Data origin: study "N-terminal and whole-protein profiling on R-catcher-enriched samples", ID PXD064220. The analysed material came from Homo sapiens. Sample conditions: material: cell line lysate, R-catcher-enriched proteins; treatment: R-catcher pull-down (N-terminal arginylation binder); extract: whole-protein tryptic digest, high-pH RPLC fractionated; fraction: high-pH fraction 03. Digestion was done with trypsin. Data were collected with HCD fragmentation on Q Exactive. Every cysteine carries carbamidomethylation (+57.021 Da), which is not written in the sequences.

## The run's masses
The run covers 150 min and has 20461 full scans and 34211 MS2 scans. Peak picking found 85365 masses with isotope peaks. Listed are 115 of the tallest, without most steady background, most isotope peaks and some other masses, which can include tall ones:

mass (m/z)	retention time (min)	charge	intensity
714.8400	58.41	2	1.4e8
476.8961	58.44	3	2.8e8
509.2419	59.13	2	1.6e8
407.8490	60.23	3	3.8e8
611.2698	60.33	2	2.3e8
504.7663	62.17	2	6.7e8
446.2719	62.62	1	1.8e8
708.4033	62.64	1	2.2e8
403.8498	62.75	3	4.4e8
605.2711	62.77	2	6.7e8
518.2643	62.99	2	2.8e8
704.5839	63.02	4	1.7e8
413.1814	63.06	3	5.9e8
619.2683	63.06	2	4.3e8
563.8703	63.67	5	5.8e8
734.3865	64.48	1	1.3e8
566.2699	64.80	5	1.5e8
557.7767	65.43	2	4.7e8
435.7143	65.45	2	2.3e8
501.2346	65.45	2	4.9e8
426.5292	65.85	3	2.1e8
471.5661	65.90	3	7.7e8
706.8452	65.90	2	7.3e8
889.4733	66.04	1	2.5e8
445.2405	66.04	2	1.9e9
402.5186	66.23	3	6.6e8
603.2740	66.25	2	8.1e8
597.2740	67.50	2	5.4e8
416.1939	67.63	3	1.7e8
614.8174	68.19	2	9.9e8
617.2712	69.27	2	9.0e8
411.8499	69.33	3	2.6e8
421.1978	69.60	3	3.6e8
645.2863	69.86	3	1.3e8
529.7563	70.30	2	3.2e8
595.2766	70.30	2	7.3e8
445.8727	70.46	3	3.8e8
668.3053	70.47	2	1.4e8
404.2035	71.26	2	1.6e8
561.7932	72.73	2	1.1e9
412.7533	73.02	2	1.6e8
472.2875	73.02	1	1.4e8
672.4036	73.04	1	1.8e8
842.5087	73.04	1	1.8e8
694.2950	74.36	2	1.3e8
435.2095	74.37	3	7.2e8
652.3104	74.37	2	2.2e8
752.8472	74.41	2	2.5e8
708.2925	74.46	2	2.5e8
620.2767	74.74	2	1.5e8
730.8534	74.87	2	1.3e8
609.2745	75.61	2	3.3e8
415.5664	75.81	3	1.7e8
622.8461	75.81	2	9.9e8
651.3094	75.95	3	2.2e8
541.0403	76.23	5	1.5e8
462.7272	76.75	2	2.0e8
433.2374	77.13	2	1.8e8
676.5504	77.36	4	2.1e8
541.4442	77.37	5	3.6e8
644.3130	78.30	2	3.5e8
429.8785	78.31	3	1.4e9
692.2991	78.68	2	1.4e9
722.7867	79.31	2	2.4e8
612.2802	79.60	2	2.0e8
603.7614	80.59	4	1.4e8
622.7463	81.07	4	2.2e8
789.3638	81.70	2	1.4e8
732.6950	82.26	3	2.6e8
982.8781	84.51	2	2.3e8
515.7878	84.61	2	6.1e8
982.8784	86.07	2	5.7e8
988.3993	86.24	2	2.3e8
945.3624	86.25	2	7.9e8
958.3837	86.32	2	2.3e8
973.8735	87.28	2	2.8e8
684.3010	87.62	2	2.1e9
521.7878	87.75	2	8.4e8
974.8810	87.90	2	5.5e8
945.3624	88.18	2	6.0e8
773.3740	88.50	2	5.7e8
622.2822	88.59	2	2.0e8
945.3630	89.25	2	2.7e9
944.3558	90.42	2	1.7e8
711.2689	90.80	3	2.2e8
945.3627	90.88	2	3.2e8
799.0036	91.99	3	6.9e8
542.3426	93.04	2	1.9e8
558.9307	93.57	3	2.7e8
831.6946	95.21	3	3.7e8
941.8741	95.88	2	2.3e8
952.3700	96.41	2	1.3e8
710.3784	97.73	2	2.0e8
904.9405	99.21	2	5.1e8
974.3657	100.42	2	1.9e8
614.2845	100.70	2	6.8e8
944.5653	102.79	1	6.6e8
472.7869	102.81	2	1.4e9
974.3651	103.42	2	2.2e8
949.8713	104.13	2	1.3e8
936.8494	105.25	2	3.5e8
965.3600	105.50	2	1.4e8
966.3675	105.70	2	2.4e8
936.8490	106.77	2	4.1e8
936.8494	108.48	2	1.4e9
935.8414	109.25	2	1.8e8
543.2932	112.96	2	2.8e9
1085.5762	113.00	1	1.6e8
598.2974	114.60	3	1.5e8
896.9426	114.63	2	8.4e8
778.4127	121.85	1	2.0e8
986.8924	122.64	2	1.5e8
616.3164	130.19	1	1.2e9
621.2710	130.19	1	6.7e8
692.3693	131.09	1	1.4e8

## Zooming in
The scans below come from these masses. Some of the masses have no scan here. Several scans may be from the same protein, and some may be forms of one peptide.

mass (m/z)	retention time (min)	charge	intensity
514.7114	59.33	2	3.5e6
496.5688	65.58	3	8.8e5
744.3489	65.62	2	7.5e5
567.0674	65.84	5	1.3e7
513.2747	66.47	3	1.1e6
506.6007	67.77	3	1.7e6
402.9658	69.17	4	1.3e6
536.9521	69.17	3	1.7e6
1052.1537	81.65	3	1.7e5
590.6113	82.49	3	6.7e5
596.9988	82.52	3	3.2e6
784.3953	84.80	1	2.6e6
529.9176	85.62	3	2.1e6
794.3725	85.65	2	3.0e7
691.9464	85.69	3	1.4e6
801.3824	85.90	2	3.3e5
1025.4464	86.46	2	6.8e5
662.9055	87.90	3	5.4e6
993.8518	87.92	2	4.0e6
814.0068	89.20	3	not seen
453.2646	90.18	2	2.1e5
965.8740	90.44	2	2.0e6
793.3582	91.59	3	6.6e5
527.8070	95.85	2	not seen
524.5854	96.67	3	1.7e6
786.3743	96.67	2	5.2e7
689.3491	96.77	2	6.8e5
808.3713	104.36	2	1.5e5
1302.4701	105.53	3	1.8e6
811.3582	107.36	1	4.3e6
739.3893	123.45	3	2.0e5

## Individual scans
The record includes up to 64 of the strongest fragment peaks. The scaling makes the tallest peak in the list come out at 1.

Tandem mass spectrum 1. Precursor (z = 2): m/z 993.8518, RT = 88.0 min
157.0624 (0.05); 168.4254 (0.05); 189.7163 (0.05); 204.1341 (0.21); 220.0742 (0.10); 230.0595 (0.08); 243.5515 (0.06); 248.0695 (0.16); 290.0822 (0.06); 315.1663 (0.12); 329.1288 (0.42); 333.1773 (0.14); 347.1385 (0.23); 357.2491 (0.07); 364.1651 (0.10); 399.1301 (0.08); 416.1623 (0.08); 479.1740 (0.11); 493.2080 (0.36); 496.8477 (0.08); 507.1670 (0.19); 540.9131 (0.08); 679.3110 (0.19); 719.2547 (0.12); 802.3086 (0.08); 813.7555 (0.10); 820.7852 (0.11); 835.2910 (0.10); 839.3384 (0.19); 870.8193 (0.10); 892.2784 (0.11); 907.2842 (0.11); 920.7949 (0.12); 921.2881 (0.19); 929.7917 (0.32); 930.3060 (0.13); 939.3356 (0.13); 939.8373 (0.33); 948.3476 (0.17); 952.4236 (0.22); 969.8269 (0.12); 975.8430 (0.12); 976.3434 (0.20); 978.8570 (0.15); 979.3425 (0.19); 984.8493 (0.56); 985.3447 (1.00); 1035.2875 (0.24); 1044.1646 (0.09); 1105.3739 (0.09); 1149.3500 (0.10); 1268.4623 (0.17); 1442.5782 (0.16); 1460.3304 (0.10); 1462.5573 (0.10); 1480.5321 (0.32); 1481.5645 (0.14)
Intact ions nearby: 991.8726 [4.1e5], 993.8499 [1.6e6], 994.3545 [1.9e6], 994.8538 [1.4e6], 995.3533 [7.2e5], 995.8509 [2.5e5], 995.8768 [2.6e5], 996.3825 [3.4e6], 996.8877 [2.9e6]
Fragment ions: y2 +GK 204.1341, y3 +E 333.1773, y4 +C 493.2080, y6 +SV 679.3110, y7 +C 839.3384, y8 +L 952.4236, y10 +YD(ca) 1268.4623, y12 +PD 1480.5321, y13^2 +C 820.7852, b2 +CS 248.0695, b3 +V 347.1385, b4 +C 507.1670, b6 +PD 719.2547, b8 +YD(ca) 1035.2875, y3-18 315.1663, b2-18 230.0595, b3-18 329.1288, a2 220.0742, a4 479.1740, precursor-18^2 984.8493, precursor-17^2 985.3447, int. CE 290.0822
Peptide candidates:
1) CSVCPDYDLCSVCEGK with a calcium ion in place of two protons (+37.947 Da) (unlocalised) (confidence 90%)
From: Sequestosome-1 (SQSTM1, Q13501)

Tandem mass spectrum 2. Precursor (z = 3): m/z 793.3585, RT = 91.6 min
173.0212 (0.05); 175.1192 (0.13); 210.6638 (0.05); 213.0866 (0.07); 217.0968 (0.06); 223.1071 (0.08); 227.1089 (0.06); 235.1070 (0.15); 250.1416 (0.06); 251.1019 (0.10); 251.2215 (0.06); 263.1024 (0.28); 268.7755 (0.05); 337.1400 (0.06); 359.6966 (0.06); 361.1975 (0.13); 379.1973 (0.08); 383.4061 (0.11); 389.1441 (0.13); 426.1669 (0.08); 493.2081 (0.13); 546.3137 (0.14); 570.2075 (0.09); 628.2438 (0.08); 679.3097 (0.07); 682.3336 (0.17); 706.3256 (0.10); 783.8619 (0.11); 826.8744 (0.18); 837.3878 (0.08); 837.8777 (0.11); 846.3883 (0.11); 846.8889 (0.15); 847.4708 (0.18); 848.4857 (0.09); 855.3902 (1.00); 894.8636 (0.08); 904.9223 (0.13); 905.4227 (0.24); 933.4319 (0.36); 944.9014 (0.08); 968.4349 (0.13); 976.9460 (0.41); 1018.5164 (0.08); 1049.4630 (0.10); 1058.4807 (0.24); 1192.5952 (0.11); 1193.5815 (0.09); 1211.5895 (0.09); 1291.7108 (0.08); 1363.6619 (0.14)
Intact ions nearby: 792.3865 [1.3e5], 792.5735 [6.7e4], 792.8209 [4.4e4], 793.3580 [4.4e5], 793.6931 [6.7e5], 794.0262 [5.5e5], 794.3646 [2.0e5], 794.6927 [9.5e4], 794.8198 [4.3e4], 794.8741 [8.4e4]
Fragment ions: y1 +R 175.1192, y2 +W 361.1975, y4 +GK 546.3137, y7 +STL 847.4708, y10 +SEE 1192.5952, y12 +GN 1363.6619, y12^2 682.3336, y15^2 +SSD 826.8744, y16^2 +G 855.3902, y17^2 +V 904.9223, y18^2 +G 933.4319, y19^2 +S 976.9460, y20^2 +Y 1058.4807, b2 +FD 263.1024, b3 +Y 426.1669, y16-18^2 846.3883, y19-17^2 968.4349, a2 235.1070, int. YS-28 223.1071, int. YS 251.1019, y16-18^2 13C 846.8889, y17^2 13C 905.4227
Peptide candidates:
1) FDYSGVGSSDGNSEESTLGKWR (confidence 99%)
From: Palmitoyl-protein thioesterase ABHD10, mitochondrial (ABHD10, Q9NUJ1)

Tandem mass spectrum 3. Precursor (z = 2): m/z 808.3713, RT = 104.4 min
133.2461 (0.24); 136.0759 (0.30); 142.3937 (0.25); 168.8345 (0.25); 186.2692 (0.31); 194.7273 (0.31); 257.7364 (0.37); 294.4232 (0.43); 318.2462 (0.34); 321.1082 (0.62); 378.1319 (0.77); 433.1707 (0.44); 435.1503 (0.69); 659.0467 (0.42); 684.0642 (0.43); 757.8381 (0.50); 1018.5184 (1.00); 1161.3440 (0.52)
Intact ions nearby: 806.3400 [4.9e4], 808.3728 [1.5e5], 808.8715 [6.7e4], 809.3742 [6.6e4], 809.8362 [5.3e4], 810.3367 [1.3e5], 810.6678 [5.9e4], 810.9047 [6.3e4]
Fragment ions: y9 1018.5184, b2 +(fo)-YE 321.1082, b3 +G 378.1319, b4 +G 435.1503, immonium Y 136.0759
Peptide candidates:
1) (fo)-YEGGYPALTEVM(ox)NK (confidence 40%)
2) something else (confidence 60%)
From: Protein NipSnap homolog 2 (NIPSNAP2, O75323), if the peptide is right

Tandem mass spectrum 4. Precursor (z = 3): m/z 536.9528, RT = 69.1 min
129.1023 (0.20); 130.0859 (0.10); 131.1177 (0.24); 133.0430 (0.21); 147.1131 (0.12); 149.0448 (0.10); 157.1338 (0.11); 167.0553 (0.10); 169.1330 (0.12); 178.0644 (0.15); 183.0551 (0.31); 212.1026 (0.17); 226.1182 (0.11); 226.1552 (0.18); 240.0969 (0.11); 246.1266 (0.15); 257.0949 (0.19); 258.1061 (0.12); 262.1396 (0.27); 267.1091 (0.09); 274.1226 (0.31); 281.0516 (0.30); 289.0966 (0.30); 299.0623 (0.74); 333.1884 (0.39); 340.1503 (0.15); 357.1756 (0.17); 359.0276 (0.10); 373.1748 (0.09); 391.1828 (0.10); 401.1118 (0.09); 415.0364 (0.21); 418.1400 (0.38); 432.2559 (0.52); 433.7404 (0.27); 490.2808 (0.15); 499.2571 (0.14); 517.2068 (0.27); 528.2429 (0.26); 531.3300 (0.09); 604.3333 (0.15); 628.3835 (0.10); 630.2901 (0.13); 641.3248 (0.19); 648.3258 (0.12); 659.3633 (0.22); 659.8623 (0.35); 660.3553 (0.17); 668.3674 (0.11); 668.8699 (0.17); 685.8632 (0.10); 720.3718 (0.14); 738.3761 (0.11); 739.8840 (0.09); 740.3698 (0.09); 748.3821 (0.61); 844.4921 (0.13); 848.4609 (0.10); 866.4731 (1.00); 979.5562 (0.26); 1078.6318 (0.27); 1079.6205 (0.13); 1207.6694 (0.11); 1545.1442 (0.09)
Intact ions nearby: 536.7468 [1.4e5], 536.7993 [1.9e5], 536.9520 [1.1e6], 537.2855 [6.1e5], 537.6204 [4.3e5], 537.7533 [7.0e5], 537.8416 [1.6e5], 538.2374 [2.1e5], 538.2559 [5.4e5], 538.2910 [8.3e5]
Fragment ions: y1 +K 147.1131, y2 +D 262.1396, y3 +E 391.1828, y4 +H 528.2429, y5 +I 641.3248, y7 +PK 866.4731, y7^2 433.7404, y8 +L 979.5562, y8^2 490.2808, y9 +V 1078.6318, y10 +E 1207.6694, y10^2 604.3333, y11^2 +Q 668.3674, y12^2 +C 748.3821, y12^3 499.2571, b2 +IC 274.1226, b5 +QEV 630.2901, y1-18 129.1023, y1-17 130.0859, y3-18 373.1748, y7-18 848.4609, y11-18^2 659.3633, a2 246.1266, int. PK 226.1552, int. QE-18 240.0969, int. QE 258.1061, int. HE 267.1091, int. CQ 289.0966, int. QEV 357.1756, int. CQE 418.1400, int. CQEV 517.2068, int. PKIHED 720.3718, immonium C(cam) 133.0430, y11-18^2 13C 659.8623, y11^2 13C 668.8699
Peptide candidates:
1) ICQEVLPKIHEDK (confidence 99%)
From: Protein NipSnap homolog 2 (NIPSNAP2, O75323)

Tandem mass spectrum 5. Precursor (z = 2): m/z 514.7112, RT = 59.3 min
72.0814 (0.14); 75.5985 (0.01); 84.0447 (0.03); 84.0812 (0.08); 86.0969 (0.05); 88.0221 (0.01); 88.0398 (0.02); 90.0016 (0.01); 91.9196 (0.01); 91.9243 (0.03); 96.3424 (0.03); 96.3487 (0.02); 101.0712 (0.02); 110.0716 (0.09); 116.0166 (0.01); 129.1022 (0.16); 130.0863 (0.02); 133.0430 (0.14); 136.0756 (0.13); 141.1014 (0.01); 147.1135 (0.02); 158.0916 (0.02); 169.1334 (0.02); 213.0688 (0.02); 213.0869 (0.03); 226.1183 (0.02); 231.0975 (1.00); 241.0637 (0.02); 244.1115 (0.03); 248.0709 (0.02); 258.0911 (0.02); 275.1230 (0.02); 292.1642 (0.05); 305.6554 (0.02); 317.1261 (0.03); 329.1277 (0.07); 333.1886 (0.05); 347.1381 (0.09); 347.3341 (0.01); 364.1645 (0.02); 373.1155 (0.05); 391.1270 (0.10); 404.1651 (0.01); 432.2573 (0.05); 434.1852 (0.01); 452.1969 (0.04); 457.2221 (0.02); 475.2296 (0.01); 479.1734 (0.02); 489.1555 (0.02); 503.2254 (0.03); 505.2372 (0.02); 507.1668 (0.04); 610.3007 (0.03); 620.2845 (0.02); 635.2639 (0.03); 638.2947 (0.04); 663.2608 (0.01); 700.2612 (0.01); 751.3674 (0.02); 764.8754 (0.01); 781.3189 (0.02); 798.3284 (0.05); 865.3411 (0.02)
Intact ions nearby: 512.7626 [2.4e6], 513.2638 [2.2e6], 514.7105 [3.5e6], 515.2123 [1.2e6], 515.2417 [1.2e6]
Fragment ions: y2 +PD 231.0975, y3 +C 391.1270, y7 865.3411, b2 +YK 292.1642, b3 +C 452.1969, b5 +SV 638.2947, b6 +C 798.3284, y2-18 213.0869, y3-18 373.1155, b3-18 434.1852, b5-18 620.2845, a5 610.3007, int. CS 248.0709, int. CP 258.0911, int. CSV-18 329.1277, int. CSV 347.1381, int. KCSV 475.2296, int. CSVC 507.1668, immonium V 72.0814, immonium K-17 84.0812, immonium D 88.0398, immonium C(cam) 133.0430, immonium Y 136.0756
Peptide candidates:
1) YKCSVCPD (confidence 98%)
From: Sequestosome-1 (SQSTM1, Q13501)

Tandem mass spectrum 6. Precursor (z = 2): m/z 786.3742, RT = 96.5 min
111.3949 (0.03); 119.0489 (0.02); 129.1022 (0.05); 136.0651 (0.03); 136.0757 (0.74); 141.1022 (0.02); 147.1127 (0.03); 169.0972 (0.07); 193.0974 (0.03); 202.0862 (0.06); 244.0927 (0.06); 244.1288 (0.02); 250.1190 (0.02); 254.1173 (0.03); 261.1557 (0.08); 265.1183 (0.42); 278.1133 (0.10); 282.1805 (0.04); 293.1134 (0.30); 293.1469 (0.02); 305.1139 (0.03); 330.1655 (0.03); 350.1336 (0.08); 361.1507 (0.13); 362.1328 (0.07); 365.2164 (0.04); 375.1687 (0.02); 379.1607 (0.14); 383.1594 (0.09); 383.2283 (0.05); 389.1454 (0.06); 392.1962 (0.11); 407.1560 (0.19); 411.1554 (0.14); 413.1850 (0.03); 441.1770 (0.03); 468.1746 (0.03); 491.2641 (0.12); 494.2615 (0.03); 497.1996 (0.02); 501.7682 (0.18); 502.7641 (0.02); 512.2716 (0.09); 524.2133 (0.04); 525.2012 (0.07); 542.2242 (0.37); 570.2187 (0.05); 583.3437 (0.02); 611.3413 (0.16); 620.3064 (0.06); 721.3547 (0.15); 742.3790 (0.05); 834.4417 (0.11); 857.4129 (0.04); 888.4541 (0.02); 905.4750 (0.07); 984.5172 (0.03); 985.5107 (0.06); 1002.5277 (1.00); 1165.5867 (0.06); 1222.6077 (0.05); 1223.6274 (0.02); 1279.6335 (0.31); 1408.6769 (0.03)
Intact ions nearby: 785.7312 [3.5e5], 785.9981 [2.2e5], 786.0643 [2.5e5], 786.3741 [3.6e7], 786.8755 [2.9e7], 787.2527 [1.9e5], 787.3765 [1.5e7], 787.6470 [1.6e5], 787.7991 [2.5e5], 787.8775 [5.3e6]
Fragment ions: y1 +K 147.1127, y2 +N 261.1557, y3 +M 392.1962, y4 +V 491.2641, y5 +E 620.3064, y6 +T 721.3547, y7 +L 834.4417, y8 +A 905.4750, y9 +P 1002.5277, y9^2 501.7682, y10 +Y 1165.5867, y11 +G 1222.6077, y12 +G 1279.6335, y13 +E 1408.6769, b2 +YE 293.1134, b3 +G 350.1336, b4 +G 407.1560, b5 +Y 570.2187, y1-18 129.1022, y2-17 244.1288, y3-17 375.1687, y8-17 888.4541, y9-18 984.5172, y9-17 985.5107, b4-18 389.1454, a2 265.1183, a4 379.1607, a5 542.2242, int. PA-28 141.1022, int. PA 169.0972, int. EGG 244.0927, int. GGY 278.1133, int. PAL 282.1805, int. TEV 330.1655, int. PALT 383.2283, int. PALTE 512.2716, int. PALTEV 611.3413, immonium Y 136.0757
Peptide candidates:
1) YEGGYPALTEVMNK (confidence 99%)
From: Protein NipSnap homolog 2 (NIPSNAP2, O75323)

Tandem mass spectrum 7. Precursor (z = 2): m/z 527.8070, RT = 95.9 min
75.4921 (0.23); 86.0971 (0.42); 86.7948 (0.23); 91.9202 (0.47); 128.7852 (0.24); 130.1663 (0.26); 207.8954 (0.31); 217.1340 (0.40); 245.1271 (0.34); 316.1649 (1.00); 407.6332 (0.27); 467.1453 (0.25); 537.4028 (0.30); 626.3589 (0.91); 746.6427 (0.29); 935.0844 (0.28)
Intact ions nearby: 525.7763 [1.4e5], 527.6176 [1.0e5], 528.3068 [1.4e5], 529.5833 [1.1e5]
Fragment ions: y6 626.3589, b2 +PF 245.1271, b3 +A 316.1649, a2 217.1340, immonium L/I 86.0971
Peptide candidates:
1) PFALPLGSPR (confidence 60%)
2) something else (confidence 40%)
From: Ral guanine nucleotide dissociation stimulator-like 3 (RGL3, Q3MIN7), if the peptide is right

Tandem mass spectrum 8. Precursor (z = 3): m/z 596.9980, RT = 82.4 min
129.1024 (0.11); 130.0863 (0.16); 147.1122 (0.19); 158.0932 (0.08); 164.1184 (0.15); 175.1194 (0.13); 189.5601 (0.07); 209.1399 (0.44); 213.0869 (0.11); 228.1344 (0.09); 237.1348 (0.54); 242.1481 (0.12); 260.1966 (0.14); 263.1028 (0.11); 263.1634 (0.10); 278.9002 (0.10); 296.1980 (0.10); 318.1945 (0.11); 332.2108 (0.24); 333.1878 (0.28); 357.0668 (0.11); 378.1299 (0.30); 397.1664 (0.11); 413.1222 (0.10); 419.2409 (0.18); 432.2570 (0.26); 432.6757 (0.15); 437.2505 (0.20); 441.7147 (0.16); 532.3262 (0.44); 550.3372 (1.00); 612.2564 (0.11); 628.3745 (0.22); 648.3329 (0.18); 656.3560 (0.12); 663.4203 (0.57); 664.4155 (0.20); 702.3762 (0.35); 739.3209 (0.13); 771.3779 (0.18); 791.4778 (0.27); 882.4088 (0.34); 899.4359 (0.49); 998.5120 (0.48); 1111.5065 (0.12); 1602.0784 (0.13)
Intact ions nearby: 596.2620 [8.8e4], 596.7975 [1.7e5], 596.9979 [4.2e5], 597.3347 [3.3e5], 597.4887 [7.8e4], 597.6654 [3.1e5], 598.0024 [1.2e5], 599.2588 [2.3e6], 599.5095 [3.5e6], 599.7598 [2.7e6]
Fragment ions: y1 +K 147.1122, y2 +L 260.1966, y5 +CHV 656.3560, y6 +D 771.3779, y7 +Q 899.4359, y8 +V 998.5120, b2 +HV 237.1348, b4 +VT 437.2505, b5 +L 550.3372, b6 +L 663.4203, b6^2 332.2108, b7 +Q 791.4778, y1-18 129.1024, y1-17 130.0863, y7-17 882.4088, y7-17^2 441.7147, b3-18 318.1945, b4-18 419.2409, b5-18 532.3262, a2 209.1399, int. QV 228.1344, int. LQ 242.1481, int. CHV 397.1664, int. DCH 413.1222
Peptide candidates:
1) HVVTLLQVQDCHVLK (confidence 99%)
From: Large ribosomal subunit protein uL3m (MRPL3, P09001)

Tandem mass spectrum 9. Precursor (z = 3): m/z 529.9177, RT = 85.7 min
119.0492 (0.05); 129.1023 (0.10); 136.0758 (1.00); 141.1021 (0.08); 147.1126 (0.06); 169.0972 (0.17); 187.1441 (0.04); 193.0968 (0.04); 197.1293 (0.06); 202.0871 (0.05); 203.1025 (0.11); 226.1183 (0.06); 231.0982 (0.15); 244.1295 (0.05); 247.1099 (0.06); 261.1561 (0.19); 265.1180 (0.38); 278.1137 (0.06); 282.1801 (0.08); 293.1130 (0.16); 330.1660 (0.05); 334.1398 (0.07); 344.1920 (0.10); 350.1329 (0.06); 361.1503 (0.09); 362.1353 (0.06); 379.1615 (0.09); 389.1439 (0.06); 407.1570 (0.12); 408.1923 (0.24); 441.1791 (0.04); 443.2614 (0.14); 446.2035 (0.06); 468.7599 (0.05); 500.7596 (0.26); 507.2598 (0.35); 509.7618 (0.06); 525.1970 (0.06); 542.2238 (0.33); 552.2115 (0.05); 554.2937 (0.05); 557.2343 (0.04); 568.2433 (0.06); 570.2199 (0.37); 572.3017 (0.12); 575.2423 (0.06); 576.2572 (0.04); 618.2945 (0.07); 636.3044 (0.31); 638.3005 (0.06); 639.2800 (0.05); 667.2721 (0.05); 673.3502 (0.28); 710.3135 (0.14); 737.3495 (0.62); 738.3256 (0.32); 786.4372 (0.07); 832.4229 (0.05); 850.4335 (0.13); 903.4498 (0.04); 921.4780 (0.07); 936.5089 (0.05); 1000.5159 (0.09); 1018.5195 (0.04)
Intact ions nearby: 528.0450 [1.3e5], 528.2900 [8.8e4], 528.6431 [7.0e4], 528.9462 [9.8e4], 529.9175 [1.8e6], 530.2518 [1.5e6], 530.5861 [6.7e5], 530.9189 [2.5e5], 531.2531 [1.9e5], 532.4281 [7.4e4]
Relative to scan 6, this peptide measures about 16.00 Da heavier. The peaks in common include scan 6's b2, b3, b4, b5, y1 and y2. Moved by the same mass: scan 6's y3 to 408.1923, y4 to 507.2598, y5 to 636.3044, y6 to 737.3495, y7 to 850.4335.
Fragment ions: y1 +K 147.1126, y2 +N 261.1561, y3 +M(ox) 408.1923, y4 +V 507.2598, y5 +E 636.3044, y6 +T 737.3495, y7 +L 850.4335, y8 +A 921.4780, y9 +P 1018.5195, y9^2 509.7618, b2 +YE 293.1130, b3 +G 350.1329, b4 +G 407.1570, b5 +Y 570.2199, b6 +P 667.2721, y1-18 129.1023, y2-17 244.1295, y3-64 344.1920, y4-64 443.2614, y5-64 572.3017, y5-18 618.2945, y6-64 673.3502, y7-64 786.4372, y7-18 832.4229, y9-18 1000.5159, y9-18^2 500.7596, b4-18 389.1439, b5-18 552.2115, a2 265.1180, a4 379.1615, a5 542.2238, a6 639.2800, int. PA-28 141.1021, int. PA 169.0972, int. TE-28 203.1025, int. TE 231.0982, int. VM(ox) 247.1099, int. GGY 278.1137, int. PAL 282.1801, int. TEV 330.1660, immonium Y 136.0758
Peptide candidates:
1) YEGGYPALTEVM(ox)NK (confidence 99%)
From: Protein NipSnap homolog 2 (NIPSNAP2, O75323)

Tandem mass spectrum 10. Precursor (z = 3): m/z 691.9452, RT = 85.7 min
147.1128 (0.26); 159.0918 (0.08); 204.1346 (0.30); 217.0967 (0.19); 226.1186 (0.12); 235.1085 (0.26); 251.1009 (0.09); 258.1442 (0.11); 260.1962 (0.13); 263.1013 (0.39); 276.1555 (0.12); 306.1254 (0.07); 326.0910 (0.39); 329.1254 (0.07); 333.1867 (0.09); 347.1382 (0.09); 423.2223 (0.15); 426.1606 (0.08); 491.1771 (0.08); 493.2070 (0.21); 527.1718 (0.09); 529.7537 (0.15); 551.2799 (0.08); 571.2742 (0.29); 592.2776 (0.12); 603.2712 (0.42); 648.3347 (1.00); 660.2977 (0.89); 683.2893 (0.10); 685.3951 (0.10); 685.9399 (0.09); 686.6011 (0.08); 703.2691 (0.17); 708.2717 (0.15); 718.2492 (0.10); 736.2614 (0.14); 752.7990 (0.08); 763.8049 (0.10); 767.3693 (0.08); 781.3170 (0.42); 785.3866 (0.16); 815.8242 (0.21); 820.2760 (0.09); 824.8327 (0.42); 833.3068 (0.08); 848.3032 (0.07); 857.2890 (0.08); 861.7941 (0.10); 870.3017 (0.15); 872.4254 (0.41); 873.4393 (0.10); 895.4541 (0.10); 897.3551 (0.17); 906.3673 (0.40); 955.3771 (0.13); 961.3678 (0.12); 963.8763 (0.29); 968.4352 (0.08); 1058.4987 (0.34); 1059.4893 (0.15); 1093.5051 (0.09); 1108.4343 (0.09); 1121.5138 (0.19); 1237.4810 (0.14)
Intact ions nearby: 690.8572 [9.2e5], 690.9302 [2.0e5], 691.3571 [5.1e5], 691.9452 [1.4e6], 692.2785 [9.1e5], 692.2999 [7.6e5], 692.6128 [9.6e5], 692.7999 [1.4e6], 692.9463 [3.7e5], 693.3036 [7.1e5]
Fragment ions: y1 +K 147.1128, y2 +G 204.1346, y14^2 703.2691, y15^2 +V 752.7990, y16^2 +G 781.3170, y17^2 +S 824.8327, y18^2 +Y 906.3673, y19^2 +D 963.8763, b2 +FD 263.1013, b3 +Y 426.1606, y17-18^2 815.8242, y18-18^2 897.3551, y19-17^2 955.3771, a2 235.1085, precursor-18^3 685.9399
Peptide candidates:
1) FDYSGVGSSDGNSEESTLGK plus a calcium ion in place of two protons (+37.947 Da), site not determined (confidence 40%)
2) something else (confidence 60%)
From: Palmitoyl-protein thioesterase ABHD10, mitochondrial (ABHD10, Q9NUJ1), if the peptide is right

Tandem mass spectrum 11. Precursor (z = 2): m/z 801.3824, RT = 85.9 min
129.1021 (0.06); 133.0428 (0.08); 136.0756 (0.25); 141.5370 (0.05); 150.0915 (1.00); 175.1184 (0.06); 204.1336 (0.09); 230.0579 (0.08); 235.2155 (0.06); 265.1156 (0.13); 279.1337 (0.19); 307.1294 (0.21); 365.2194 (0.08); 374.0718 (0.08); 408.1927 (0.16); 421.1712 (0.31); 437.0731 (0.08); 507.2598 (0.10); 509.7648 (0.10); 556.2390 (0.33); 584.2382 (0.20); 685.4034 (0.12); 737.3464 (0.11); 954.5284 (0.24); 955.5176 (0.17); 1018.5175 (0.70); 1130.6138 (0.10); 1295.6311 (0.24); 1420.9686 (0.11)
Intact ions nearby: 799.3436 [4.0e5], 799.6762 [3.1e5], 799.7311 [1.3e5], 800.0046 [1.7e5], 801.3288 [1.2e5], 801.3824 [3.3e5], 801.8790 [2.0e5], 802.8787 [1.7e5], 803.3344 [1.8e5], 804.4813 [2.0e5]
Fragment ions: y3 +M(ox)NK 408.1927, y4 +V 507.2598, y6 +TE 737.3464, y9 +PAL 1018.5175, y9^2 509.7648, y12 +GGY 1295.6311, b2 +YE(me) 307.1294, b4 +GG 421.1712, b5 +Y 584.2382, y1-18 129.1021, y9-64 954.5284, a2 279.1337, a5 556.2390, immonium Y 136.0756
Peptide candidates:
1) YE(me)GGYPALTEVM(ox)NK (confidence 40%)
2) something else (confidence 60%)
From: Protein NipSnap homolog 2 (NIPSNAP2, O75323), if the peptide is right

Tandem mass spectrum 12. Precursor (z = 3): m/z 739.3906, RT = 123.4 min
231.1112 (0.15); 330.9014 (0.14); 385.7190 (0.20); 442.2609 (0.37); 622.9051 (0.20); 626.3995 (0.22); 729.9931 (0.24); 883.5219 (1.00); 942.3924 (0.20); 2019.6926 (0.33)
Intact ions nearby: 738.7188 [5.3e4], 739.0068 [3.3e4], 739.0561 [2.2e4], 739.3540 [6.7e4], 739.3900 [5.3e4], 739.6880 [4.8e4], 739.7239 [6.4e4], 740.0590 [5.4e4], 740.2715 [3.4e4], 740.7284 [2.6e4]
Fragment ions: no ion series assigned
Peptide candidates: no peptide assigned

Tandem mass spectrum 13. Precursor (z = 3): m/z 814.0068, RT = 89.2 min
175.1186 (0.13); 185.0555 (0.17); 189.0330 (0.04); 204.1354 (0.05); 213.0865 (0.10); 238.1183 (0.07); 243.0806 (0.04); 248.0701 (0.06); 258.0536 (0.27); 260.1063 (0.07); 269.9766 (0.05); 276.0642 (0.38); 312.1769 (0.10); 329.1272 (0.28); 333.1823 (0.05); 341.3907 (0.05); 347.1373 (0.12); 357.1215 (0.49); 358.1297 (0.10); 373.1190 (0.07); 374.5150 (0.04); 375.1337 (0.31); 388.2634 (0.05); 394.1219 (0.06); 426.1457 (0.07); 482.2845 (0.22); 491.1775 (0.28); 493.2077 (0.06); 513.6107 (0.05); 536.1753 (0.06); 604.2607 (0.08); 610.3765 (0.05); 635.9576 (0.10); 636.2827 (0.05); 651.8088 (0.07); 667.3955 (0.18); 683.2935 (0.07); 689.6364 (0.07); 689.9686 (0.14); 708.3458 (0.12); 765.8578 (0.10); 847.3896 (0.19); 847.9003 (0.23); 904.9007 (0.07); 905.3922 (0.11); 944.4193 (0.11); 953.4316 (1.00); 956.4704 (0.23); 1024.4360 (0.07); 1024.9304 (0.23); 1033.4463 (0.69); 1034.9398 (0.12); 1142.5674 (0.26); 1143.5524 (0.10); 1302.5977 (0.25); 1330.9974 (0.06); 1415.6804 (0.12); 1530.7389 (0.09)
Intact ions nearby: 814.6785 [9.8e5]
Fragment ions: y1 +R 175.1186, y2 +H 312.1769, y4 +GL 482.2845, y5 +K 610.3765, y6 +G 667.3955, y8 +CE 956.4704, y10 +SV 1142.5674, y11 +C 1302.5977, y11^2 651.8088, y12 +L 1415.6804, y12^2 708.3458, y13^2 +D 765.8578, y14^2 +Y 847.3896, y15^2 +D 904.9007, y16^2 +P 953.4316, y17^2 +C 1033.4463, b1 +(fo)-C 189.0330, b2 +S 276.0642, b3 +V 375.1337, y16-18^2 944.4193, y17-18^2 1024.4360, y17-17^2 1024.9304, b2-18 258.0536, b3-18 357.1215, a2 248.0701, a3 347.1373, int. PD 213.0865, int. VC 260.1063, int. CPD 373.1190, int. DYD 394.1219, int. PDYD 491.1775, int. CPDY 536.1753, int. PDYDL 604.2607
Peptide candidates:
1) (fo)-CSVCPDYDLCSVCEGKGLHR (confidence 85%)
2) something else (confidence 15%)
From: Sequestosome-1 (SQSTM1, Q13501)

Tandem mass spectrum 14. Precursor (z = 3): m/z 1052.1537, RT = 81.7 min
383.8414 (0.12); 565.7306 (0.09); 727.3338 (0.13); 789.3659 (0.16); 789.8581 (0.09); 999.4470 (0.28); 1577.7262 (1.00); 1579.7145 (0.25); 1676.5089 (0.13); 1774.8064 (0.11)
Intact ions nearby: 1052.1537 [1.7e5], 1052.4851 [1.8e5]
Fragment ions: y13^2 789.3659, b15 1577.7262
Peptide candidates:
1) GTM(ox)SLQDVLTDLSAESEVLDVECEVQDR (confidence 60%)
2) something else (confidence 40%)
From: Diacylglycerol lipase-beta (DAGLB, Q8NCG7), if the peptide is right

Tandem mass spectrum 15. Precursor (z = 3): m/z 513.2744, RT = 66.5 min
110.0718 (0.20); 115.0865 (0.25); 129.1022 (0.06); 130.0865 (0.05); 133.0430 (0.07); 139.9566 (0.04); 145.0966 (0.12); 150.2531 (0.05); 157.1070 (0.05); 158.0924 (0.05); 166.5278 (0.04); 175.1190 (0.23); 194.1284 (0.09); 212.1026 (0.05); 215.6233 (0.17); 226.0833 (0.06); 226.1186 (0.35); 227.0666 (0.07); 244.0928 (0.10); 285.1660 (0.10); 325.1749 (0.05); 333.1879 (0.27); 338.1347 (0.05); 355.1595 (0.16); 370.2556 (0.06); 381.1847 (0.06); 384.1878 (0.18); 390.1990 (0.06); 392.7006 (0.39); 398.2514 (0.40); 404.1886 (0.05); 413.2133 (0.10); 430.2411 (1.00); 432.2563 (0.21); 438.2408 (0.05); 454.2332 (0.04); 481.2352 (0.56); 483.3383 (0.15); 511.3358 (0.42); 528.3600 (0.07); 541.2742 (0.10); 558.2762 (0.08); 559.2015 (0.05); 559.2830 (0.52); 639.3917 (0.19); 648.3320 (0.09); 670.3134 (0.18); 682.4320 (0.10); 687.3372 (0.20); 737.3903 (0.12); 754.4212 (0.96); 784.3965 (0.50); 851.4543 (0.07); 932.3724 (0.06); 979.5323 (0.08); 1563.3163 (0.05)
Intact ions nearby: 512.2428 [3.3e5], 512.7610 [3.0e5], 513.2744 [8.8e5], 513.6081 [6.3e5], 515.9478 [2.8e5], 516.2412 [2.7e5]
Fragment ions: y1 +R 175.1190, y3 +SA 333.1879, y4 +P 430.2411, y4^2 215.6233, y5 +E 559.2830, y6 +Q 687.3372, y7 +P 784.3965, y7^2 392.7006, b2 +RQ 285.1660, b3 +L 398.2514, b4 +L 511.3358, b5 +Q 639.3917, b6 +D 754.4212, b8 +PQ 979.5323, y1-18 157.1070, y1-17 158.0924, y4-17 413.2133, y5-18 541.2742, y6-17 670.3134, y7-17^2 384.1878, b6-17 737.3903, a3 370.2556, a4 483.3383, int. PQ 226.1186, int. QD 244.0928, int. PQE 355.1595, int. LQDP 454.2332
Peptide candidates:
1) RQLLQDPQEPSAR (confidence 99%)
From: rRNA methyltransferase 1, mitochondrial (MRM1, Q6IN84)

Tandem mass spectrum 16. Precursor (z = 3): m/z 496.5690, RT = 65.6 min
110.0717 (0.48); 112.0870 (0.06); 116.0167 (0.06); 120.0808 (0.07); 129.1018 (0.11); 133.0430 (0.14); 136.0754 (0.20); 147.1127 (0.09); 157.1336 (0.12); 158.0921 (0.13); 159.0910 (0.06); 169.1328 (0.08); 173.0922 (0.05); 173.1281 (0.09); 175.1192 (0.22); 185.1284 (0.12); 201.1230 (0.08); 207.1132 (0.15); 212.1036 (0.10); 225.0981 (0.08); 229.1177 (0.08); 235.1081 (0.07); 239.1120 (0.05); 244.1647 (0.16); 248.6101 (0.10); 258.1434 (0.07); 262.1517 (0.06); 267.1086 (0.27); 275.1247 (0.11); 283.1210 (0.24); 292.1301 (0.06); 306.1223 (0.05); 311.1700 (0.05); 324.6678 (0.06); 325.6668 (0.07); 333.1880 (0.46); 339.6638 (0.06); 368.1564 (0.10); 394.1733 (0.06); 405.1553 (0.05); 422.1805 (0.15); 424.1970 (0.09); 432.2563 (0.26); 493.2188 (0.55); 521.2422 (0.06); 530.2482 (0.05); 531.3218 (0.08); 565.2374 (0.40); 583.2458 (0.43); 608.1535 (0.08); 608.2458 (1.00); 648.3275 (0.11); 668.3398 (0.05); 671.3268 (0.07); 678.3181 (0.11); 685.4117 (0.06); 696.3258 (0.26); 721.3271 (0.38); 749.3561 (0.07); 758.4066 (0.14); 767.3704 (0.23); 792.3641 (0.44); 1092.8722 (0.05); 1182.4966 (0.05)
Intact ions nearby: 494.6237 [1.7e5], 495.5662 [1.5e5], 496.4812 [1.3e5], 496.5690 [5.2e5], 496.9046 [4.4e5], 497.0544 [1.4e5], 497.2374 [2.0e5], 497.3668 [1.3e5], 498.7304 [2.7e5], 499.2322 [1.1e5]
Fragment ions: y1 +R 175.1192, y2 +S 262.1517, y3 +C 422.1805, y4 +A 493.2188, y5 +D 608.2458, y6 +L 721.3271, y7 +A 792.3641, b2 +HE 267.1086, b3 +T 368.1564, b4^2 +Q 248.6101, b5 +S 583.2458, b5^2 292.1301, b6 +L 696.3258, b7 +A 767.3704, y1-17 158.0921, y3-17 405.1553, b5-18 565.2374, b5-18^2 283.1210, b6-18 678.3181, b6-18^2 339.6638, b7-18 749.3561, a2 239.1120, a6 668.3398, int. LA-28 157.1336, int. SL-28 173.1281, int. LA 185.1284, int. SL 201.1230, int. LD 229.1177, immonium H 110.0717, immonium R-17 112.0870, immonium C(cam) 133.0430
Peptide candidates:
1) HETQSLALDACSR (confidence 99%)
From: Transforming acidic coiled-coil-containing protein 1 (TACC1, O75410)

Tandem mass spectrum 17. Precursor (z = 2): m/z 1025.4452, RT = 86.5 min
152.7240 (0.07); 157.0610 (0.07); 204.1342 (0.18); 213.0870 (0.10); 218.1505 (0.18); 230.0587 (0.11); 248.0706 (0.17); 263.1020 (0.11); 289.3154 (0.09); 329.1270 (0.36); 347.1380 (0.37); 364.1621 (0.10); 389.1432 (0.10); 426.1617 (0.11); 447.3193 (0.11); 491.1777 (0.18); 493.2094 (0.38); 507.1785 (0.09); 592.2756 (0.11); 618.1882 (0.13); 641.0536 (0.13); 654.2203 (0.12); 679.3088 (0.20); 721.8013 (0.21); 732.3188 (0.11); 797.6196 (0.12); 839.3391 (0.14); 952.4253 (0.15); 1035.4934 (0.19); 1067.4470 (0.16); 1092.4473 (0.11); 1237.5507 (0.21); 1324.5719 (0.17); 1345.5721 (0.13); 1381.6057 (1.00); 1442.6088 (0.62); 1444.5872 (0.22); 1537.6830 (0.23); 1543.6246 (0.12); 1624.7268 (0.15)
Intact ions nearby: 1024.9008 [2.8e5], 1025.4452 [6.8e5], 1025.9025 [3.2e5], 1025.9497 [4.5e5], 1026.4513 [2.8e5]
Fragment ions: y2 +GK 204.1342, y10 1035.4934, y12 +SD 1237.5507, y13 +S 1324.5719, y14 +G 1381.6057, y16 +GV 1537.6830, y17 +S 1624.7268, b2 +FD 263.1020, b3 +Y 426.1617
Peptide candidates:
1) FDYSGVGSSDGNSE(me)ESTLGK (confidence 20%)
2) FDYSGVGSSDGNSEE(me)STLGK (confidence 20%)
3) something else (confidence 60%)
The peaks do not settle the modification site.
From: Palmitoyl-protein thioesterase ABHD10, mitochondrial (ABHD10, Q9NUJ1), if the peptide is right

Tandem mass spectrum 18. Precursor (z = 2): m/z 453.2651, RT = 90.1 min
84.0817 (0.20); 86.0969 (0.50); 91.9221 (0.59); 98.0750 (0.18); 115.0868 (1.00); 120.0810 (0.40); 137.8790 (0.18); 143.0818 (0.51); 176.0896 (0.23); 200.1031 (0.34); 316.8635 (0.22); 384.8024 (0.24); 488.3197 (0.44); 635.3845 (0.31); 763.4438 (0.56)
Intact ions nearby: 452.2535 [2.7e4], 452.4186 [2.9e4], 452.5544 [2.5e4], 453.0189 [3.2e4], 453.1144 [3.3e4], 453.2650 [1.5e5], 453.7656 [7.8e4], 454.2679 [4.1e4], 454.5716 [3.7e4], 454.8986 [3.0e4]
Fragment ions: y4 488.3197, y5 +F 635.3845, y7 +GA 763.4438, b2 +AA 143.0818, b3 +G 200.1031, a2 115.0868, immonium L/I 86.0969, immonium F 120.0810
Peptide candidates:
1) AAGAFSLLR (confidence 99%)
From: Rhophilin-1 (RHPN1, Q8TCX5)

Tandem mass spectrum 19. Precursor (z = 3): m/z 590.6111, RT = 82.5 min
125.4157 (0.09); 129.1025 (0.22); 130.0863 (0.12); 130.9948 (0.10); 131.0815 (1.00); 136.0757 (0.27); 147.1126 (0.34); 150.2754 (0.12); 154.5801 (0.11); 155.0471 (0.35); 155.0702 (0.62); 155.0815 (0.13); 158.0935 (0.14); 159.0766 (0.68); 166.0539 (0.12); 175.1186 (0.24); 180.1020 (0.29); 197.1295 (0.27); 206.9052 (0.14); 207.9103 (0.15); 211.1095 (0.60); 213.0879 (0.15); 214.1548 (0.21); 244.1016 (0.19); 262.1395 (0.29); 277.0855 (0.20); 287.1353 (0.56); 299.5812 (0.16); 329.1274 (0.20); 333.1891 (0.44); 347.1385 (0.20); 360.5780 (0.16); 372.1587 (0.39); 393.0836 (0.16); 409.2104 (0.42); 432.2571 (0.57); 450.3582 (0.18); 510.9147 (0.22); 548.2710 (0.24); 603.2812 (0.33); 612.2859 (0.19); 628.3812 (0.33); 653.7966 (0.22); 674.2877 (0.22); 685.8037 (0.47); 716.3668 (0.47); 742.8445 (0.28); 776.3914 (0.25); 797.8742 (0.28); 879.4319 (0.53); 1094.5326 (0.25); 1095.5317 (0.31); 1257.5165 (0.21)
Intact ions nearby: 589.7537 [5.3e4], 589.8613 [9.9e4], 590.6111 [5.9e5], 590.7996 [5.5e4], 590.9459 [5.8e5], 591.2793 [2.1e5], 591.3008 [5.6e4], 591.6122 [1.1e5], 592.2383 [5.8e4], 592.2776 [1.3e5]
Fragment ions: y1 +K 147.1126, y2 +D 262.1395, y3 +F 409.2104, y6 +GHL 716.3668, y7 +Y 879.4319, y9 +SQ 1094.5326, y10^2 +E 612.2859, y11^2 +M(ox) 685.8037, b2 +SA 159.0766, b3 +Q 287.1353, y1-18 129.1025, y1-17 130.0863, y10-18^2 603.2812, y13-17^2 797.8742, a2 131.0815, int. M(ox)E 277.0855, immonium Y 136.0757, y9 13C 1095.5317
Peptide candidates:
1) SAQIM(ox)ESQYGHLFDK (confidence 99%)
From: MAGUK p55 subfamily member 7 (MPP7, Q5T2T1)

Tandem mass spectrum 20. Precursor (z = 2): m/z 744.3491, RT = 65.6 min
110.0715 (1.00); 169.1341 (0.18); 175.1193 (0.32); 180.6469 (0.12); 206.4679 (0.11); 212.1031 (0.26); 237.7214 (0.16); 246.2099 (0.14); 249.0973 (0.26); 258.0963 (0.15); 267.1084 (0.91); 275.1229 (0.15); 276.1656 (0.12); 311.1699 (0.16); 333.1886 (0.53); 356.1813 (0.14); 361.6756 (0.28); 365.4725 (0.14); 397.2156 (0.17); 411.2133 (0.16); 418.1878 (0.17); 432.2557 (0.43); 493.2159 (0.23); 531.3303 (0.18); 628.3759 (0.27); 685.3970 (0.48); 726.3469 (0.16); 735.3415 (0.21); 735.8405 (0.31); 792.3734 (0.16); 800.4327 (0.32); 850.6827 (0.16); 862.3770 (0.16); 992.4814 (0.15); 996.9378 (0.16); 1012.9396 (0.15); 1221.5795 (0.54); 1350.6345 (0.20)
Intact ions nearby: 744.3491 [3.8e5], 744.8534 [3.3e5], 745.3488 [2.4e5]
The same neutral mass as scan 16, in a different charge state and at about the same time. Shared peaks include that scan's b2, y1, y4 and y7.
Fragment ions: y1 +R 175.1193, y4 +ACS 493.2159, y7 +ALD 792.3734, y9 +SL 992.4814, y11 +TQ 1221.5795, y12 +E 1350.6345, b2 +HE 267.1084, b2-18 249.0973, precursor-18^2 735.3415, precursor-17^2 735.8405, immonium H 110.0715
Peptide candidates:
1) HETQSLALDACSR (confidence 99%)
From: Transforming acidic coiled-coil-containing protein 1 (TACC1, O75410)

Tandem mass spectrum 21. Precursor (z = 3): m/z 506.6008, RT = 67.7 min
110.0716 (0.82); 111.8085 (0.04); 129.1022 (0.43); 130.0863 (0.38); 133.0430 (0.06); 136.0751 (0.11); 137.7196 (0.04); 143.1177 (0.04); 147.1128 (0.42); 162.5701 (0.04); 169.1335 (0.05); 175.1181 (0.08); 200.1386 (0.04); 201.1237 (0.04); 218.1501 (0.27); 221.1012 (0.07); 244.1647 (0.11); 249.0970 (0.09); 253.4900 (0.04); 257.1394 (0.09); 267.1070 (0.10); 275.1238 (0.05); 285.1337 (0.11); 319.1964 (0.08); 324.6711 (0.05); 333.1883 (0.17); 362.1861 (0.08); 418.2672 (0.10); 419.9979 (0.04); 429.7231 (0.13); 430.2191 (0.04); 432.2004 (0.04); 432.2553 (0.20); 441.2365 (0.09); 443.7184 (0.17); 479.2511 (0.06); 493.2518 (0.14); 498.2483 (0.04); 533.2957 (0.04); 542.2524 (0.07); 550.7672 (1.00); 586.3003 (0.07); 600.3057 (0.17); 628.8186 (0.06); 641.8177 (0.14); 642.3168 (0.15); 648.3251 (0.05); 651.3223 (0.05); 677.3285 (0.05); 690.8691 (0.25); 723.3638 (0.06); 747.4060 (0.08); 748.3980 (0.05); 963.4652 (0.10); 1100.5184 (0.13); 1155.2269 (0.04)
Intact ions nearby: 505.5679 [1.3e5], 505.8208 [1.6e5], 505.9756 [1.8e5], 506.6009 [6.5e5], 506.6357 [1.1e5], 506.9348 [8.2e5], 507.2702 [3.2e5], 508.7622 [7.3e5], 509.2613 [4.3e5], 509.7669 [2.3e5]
Fragment ions: y1 +K 147.1128, y2 +A 218.1501, y3 +T 319.1964, y4 +V 418.2672, y5 +D 533.2957, y12^2 690.8691, b2 +HF 285.1337, b3 +R 441.2365, b6 +PGQ 723.3638, b6^2 362.1861, b7^2 +Y 443.7184, b8^2 +V 493.2518, b9 +D 1100.5184, b9^2 550.7672, b10^2 +V 600.3057, y1-18 129.1022, y1-17 130.0863, y2-18 200.1386, y2-17 201.1237, y9-17 963.4652, b9-17^2 542.2524, b11-18^2 641.8177, b11-17^2 642.3168, b12-18^2 677.3285, a2 257.1394, immonium H 110.0716, immonium Y 136.0751
Peptide candidates:
1) HFRPGQYVDVTAK (confidence 99%)
From: Large ribosomal subunit protein uL3m (MRPL3, P09001)

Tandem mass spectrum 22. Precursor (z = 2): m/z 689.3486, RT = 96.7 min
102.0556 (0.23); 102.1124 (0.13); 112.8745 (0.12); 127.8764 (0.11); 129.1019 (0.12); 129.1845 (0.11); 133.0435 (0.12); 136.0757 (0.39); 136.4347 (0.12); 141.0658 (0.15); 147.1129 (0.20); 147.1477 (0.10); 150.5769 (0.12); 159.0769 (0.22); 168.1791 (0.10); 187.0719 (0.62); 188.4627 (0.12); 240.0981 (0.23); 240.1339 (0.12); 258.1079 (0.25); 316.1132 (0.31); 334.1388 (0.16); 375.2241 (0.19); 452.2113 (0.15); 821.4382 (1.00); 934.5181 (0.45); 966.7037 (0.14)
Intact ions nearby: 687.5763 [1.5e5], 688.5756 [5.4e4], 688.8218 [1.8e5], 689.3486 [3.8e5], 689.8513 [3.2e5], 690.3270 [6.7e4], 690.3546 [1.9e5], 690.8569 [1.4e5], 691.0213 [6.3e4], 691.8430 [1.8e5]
Fragment ions: y1 +K 147.1129, y3 +VE 375.2241, y7 821.4382, y8 +I 934.5181, b2 +GE 187.0719, b3 +E 316.1132, y1-18 129.1019, a2 159.0769, int. EQ-18 240.0981, int. EQ 258.1079, int. GFE 334.1388, immonium E 102.0556
Peptide candidates:
1) GEEQIGFELVEK (confidence 99%)
From: Ubiquitin carboxyl-terminal hydrolase 1 (USP1, O94782)

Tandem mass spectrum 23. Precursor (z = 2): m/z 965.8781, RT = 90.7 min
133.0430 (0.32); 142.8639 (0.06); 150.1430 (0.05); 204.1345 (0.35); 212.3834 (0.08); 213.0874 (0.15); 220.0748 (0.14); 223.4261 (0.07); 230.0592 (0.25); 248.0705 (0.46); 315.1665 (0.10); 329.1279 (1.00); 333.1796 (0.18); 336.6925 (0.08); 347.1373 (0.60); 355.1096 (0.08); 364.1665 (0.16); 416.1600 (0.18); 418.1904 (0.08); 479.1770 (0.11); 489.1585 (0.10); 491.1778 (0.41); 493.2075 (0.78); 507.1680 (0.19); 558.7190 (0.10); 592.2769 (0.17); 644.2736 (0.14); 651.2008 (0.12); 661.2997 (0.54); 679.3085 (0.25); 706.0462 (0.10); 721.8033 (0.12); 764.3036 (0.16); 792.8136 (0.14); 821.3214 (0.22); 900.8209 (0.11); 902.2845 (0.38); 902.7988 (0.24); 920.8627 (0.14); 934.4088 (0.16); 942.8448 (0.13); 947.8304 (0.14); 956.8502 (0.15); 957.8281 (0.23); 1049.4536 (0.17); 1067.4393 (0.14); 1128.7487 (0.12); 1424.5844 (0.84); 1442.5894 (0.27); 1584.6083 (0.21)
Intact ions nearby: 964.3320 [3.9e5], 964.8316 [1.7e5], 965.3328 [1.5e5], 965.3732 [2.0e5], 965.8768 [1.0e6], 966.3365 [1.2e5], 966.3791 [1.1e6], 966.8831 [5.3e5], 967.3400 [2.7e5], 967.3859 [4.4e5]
Fragment ions: no ion series assigned
Peptide candidates: unassigned

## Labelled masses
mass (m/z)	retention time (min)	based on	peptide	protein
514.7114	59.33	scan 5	YKCSVCPD	SQSTM1
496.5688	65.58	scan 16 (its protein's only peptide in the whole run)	HETQSLALDACSR	TACC1 (rests on one peptide)
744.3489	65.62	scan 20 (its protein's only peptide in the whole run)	HETQSLALDACSR	TACC1 (rests on one peptide)
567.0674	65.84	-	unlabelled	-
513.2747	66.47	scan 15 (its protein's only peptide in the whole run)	RQLLQDPQEPSAR	MRM1 (rests on one peptide)
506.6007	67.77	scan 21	HFRPGQYVDVTAK	MRPL3
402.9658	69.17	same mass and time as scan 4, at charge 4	ICQEVLPKIHEDK	NIPSNAP2
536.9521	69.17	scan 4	ICQEVLPKIHEDK	NIPSNAP2
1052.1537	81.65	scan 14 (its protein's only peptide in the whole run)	GTM(ox)SLQDVLTDLSAESEVLDVECEVQDR (uncertain)	DAGLB, if the peptide is right (rests on one peptide)
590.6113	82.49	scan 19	SAQIM(ox)ESQYGHLFDK	MPP7
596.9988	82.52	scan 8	HVVTLLQVQDCHVLK	MRPL3
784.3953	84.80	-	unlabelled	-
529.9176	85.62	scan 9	YEGGYPALTEVM(ox)NK	NIPSNAP2
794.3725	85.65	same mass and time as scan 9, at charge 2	YEGGYPALTEVM(ox)NK	NIPSNAP2
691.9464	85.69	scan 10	FDYSGVGSSDGNSEESTLGK and a calcium ion in place of two protons (+37.947 Da), position not fixed by the fragments (only a guess)	ABHD10, if the peptide is right
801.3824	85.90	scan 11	YE(me)GGYPALTEVM(ox)NK (only a guess)	NIPSNAP2, if the peptide is right
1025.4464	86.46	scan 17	FDYSGVGSSDGNSE(me)ESTLGK (only a guess)	ABHD10, if the peptide is right
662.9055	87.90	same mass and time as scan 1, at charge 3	CSVCPDYDLCSVCEGK + a calcium ion in place of two protons (+37.947 Da) (site open)	SQSTM1
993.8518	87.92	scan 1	CSVCPDYDLCSVCEGK + a calcium ion in place of two protons (+37.947 Da) (site open)	SQSTM1
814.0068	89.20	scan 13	(fo)-CSVCPDYDLCSVCEGKGLHR	SQSTM1
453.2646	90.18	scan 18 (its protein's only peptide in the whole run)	AAGAFSLLR	RHPN1 (rests on one peptide)
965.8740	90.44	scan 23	unlabelled	-
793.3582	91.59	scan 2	FDYSGVGSSDGNSEESTLGKWR	ABHD10
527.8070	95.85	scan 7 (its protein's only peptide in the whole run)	PFALPLGSPR (uncertain)	RGL3, if the peptide is right (rests on one peptide)
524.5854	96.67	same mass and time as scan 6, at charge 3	YEGGYPALTEVMNK	NIPSNAP2
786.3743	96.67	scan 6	YEGGYPALTEVMNK	NIPSNAP2
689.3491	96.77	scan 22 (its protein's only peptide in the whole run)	GEEQIGFELVEK	USP1 (rests on one peptide)
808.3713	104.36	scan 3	(fo)-YEGGYPALTEVM(ox)NK (only a guess)	NIPSNAP2, if the peptide is right
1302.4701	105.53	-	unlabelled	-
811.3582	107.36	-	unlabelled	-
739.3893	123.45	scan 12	unlabelled	-

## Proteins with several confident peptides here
- Scans 1, 5 and 13: 3 peptides of Sequestosome-1 (SQSTM1, Q13501). These scans cover residues 140-161 of its 440 residues.
- Scans 4, 6 and 9: 2 peptides of Protein NipSnap homolog 2 (NIPSNAP2, O75323). These scans cover residues 92-104 and 130-143 of its 286 residues. Scans 3 and 11 may belong here too.
- Scans 8 and 21: 2 peptides of Large ribosomal subunit protein uL3m (MRPL3, P09001). These scans cover residues 117-131 and 197-209 of its 348 residues.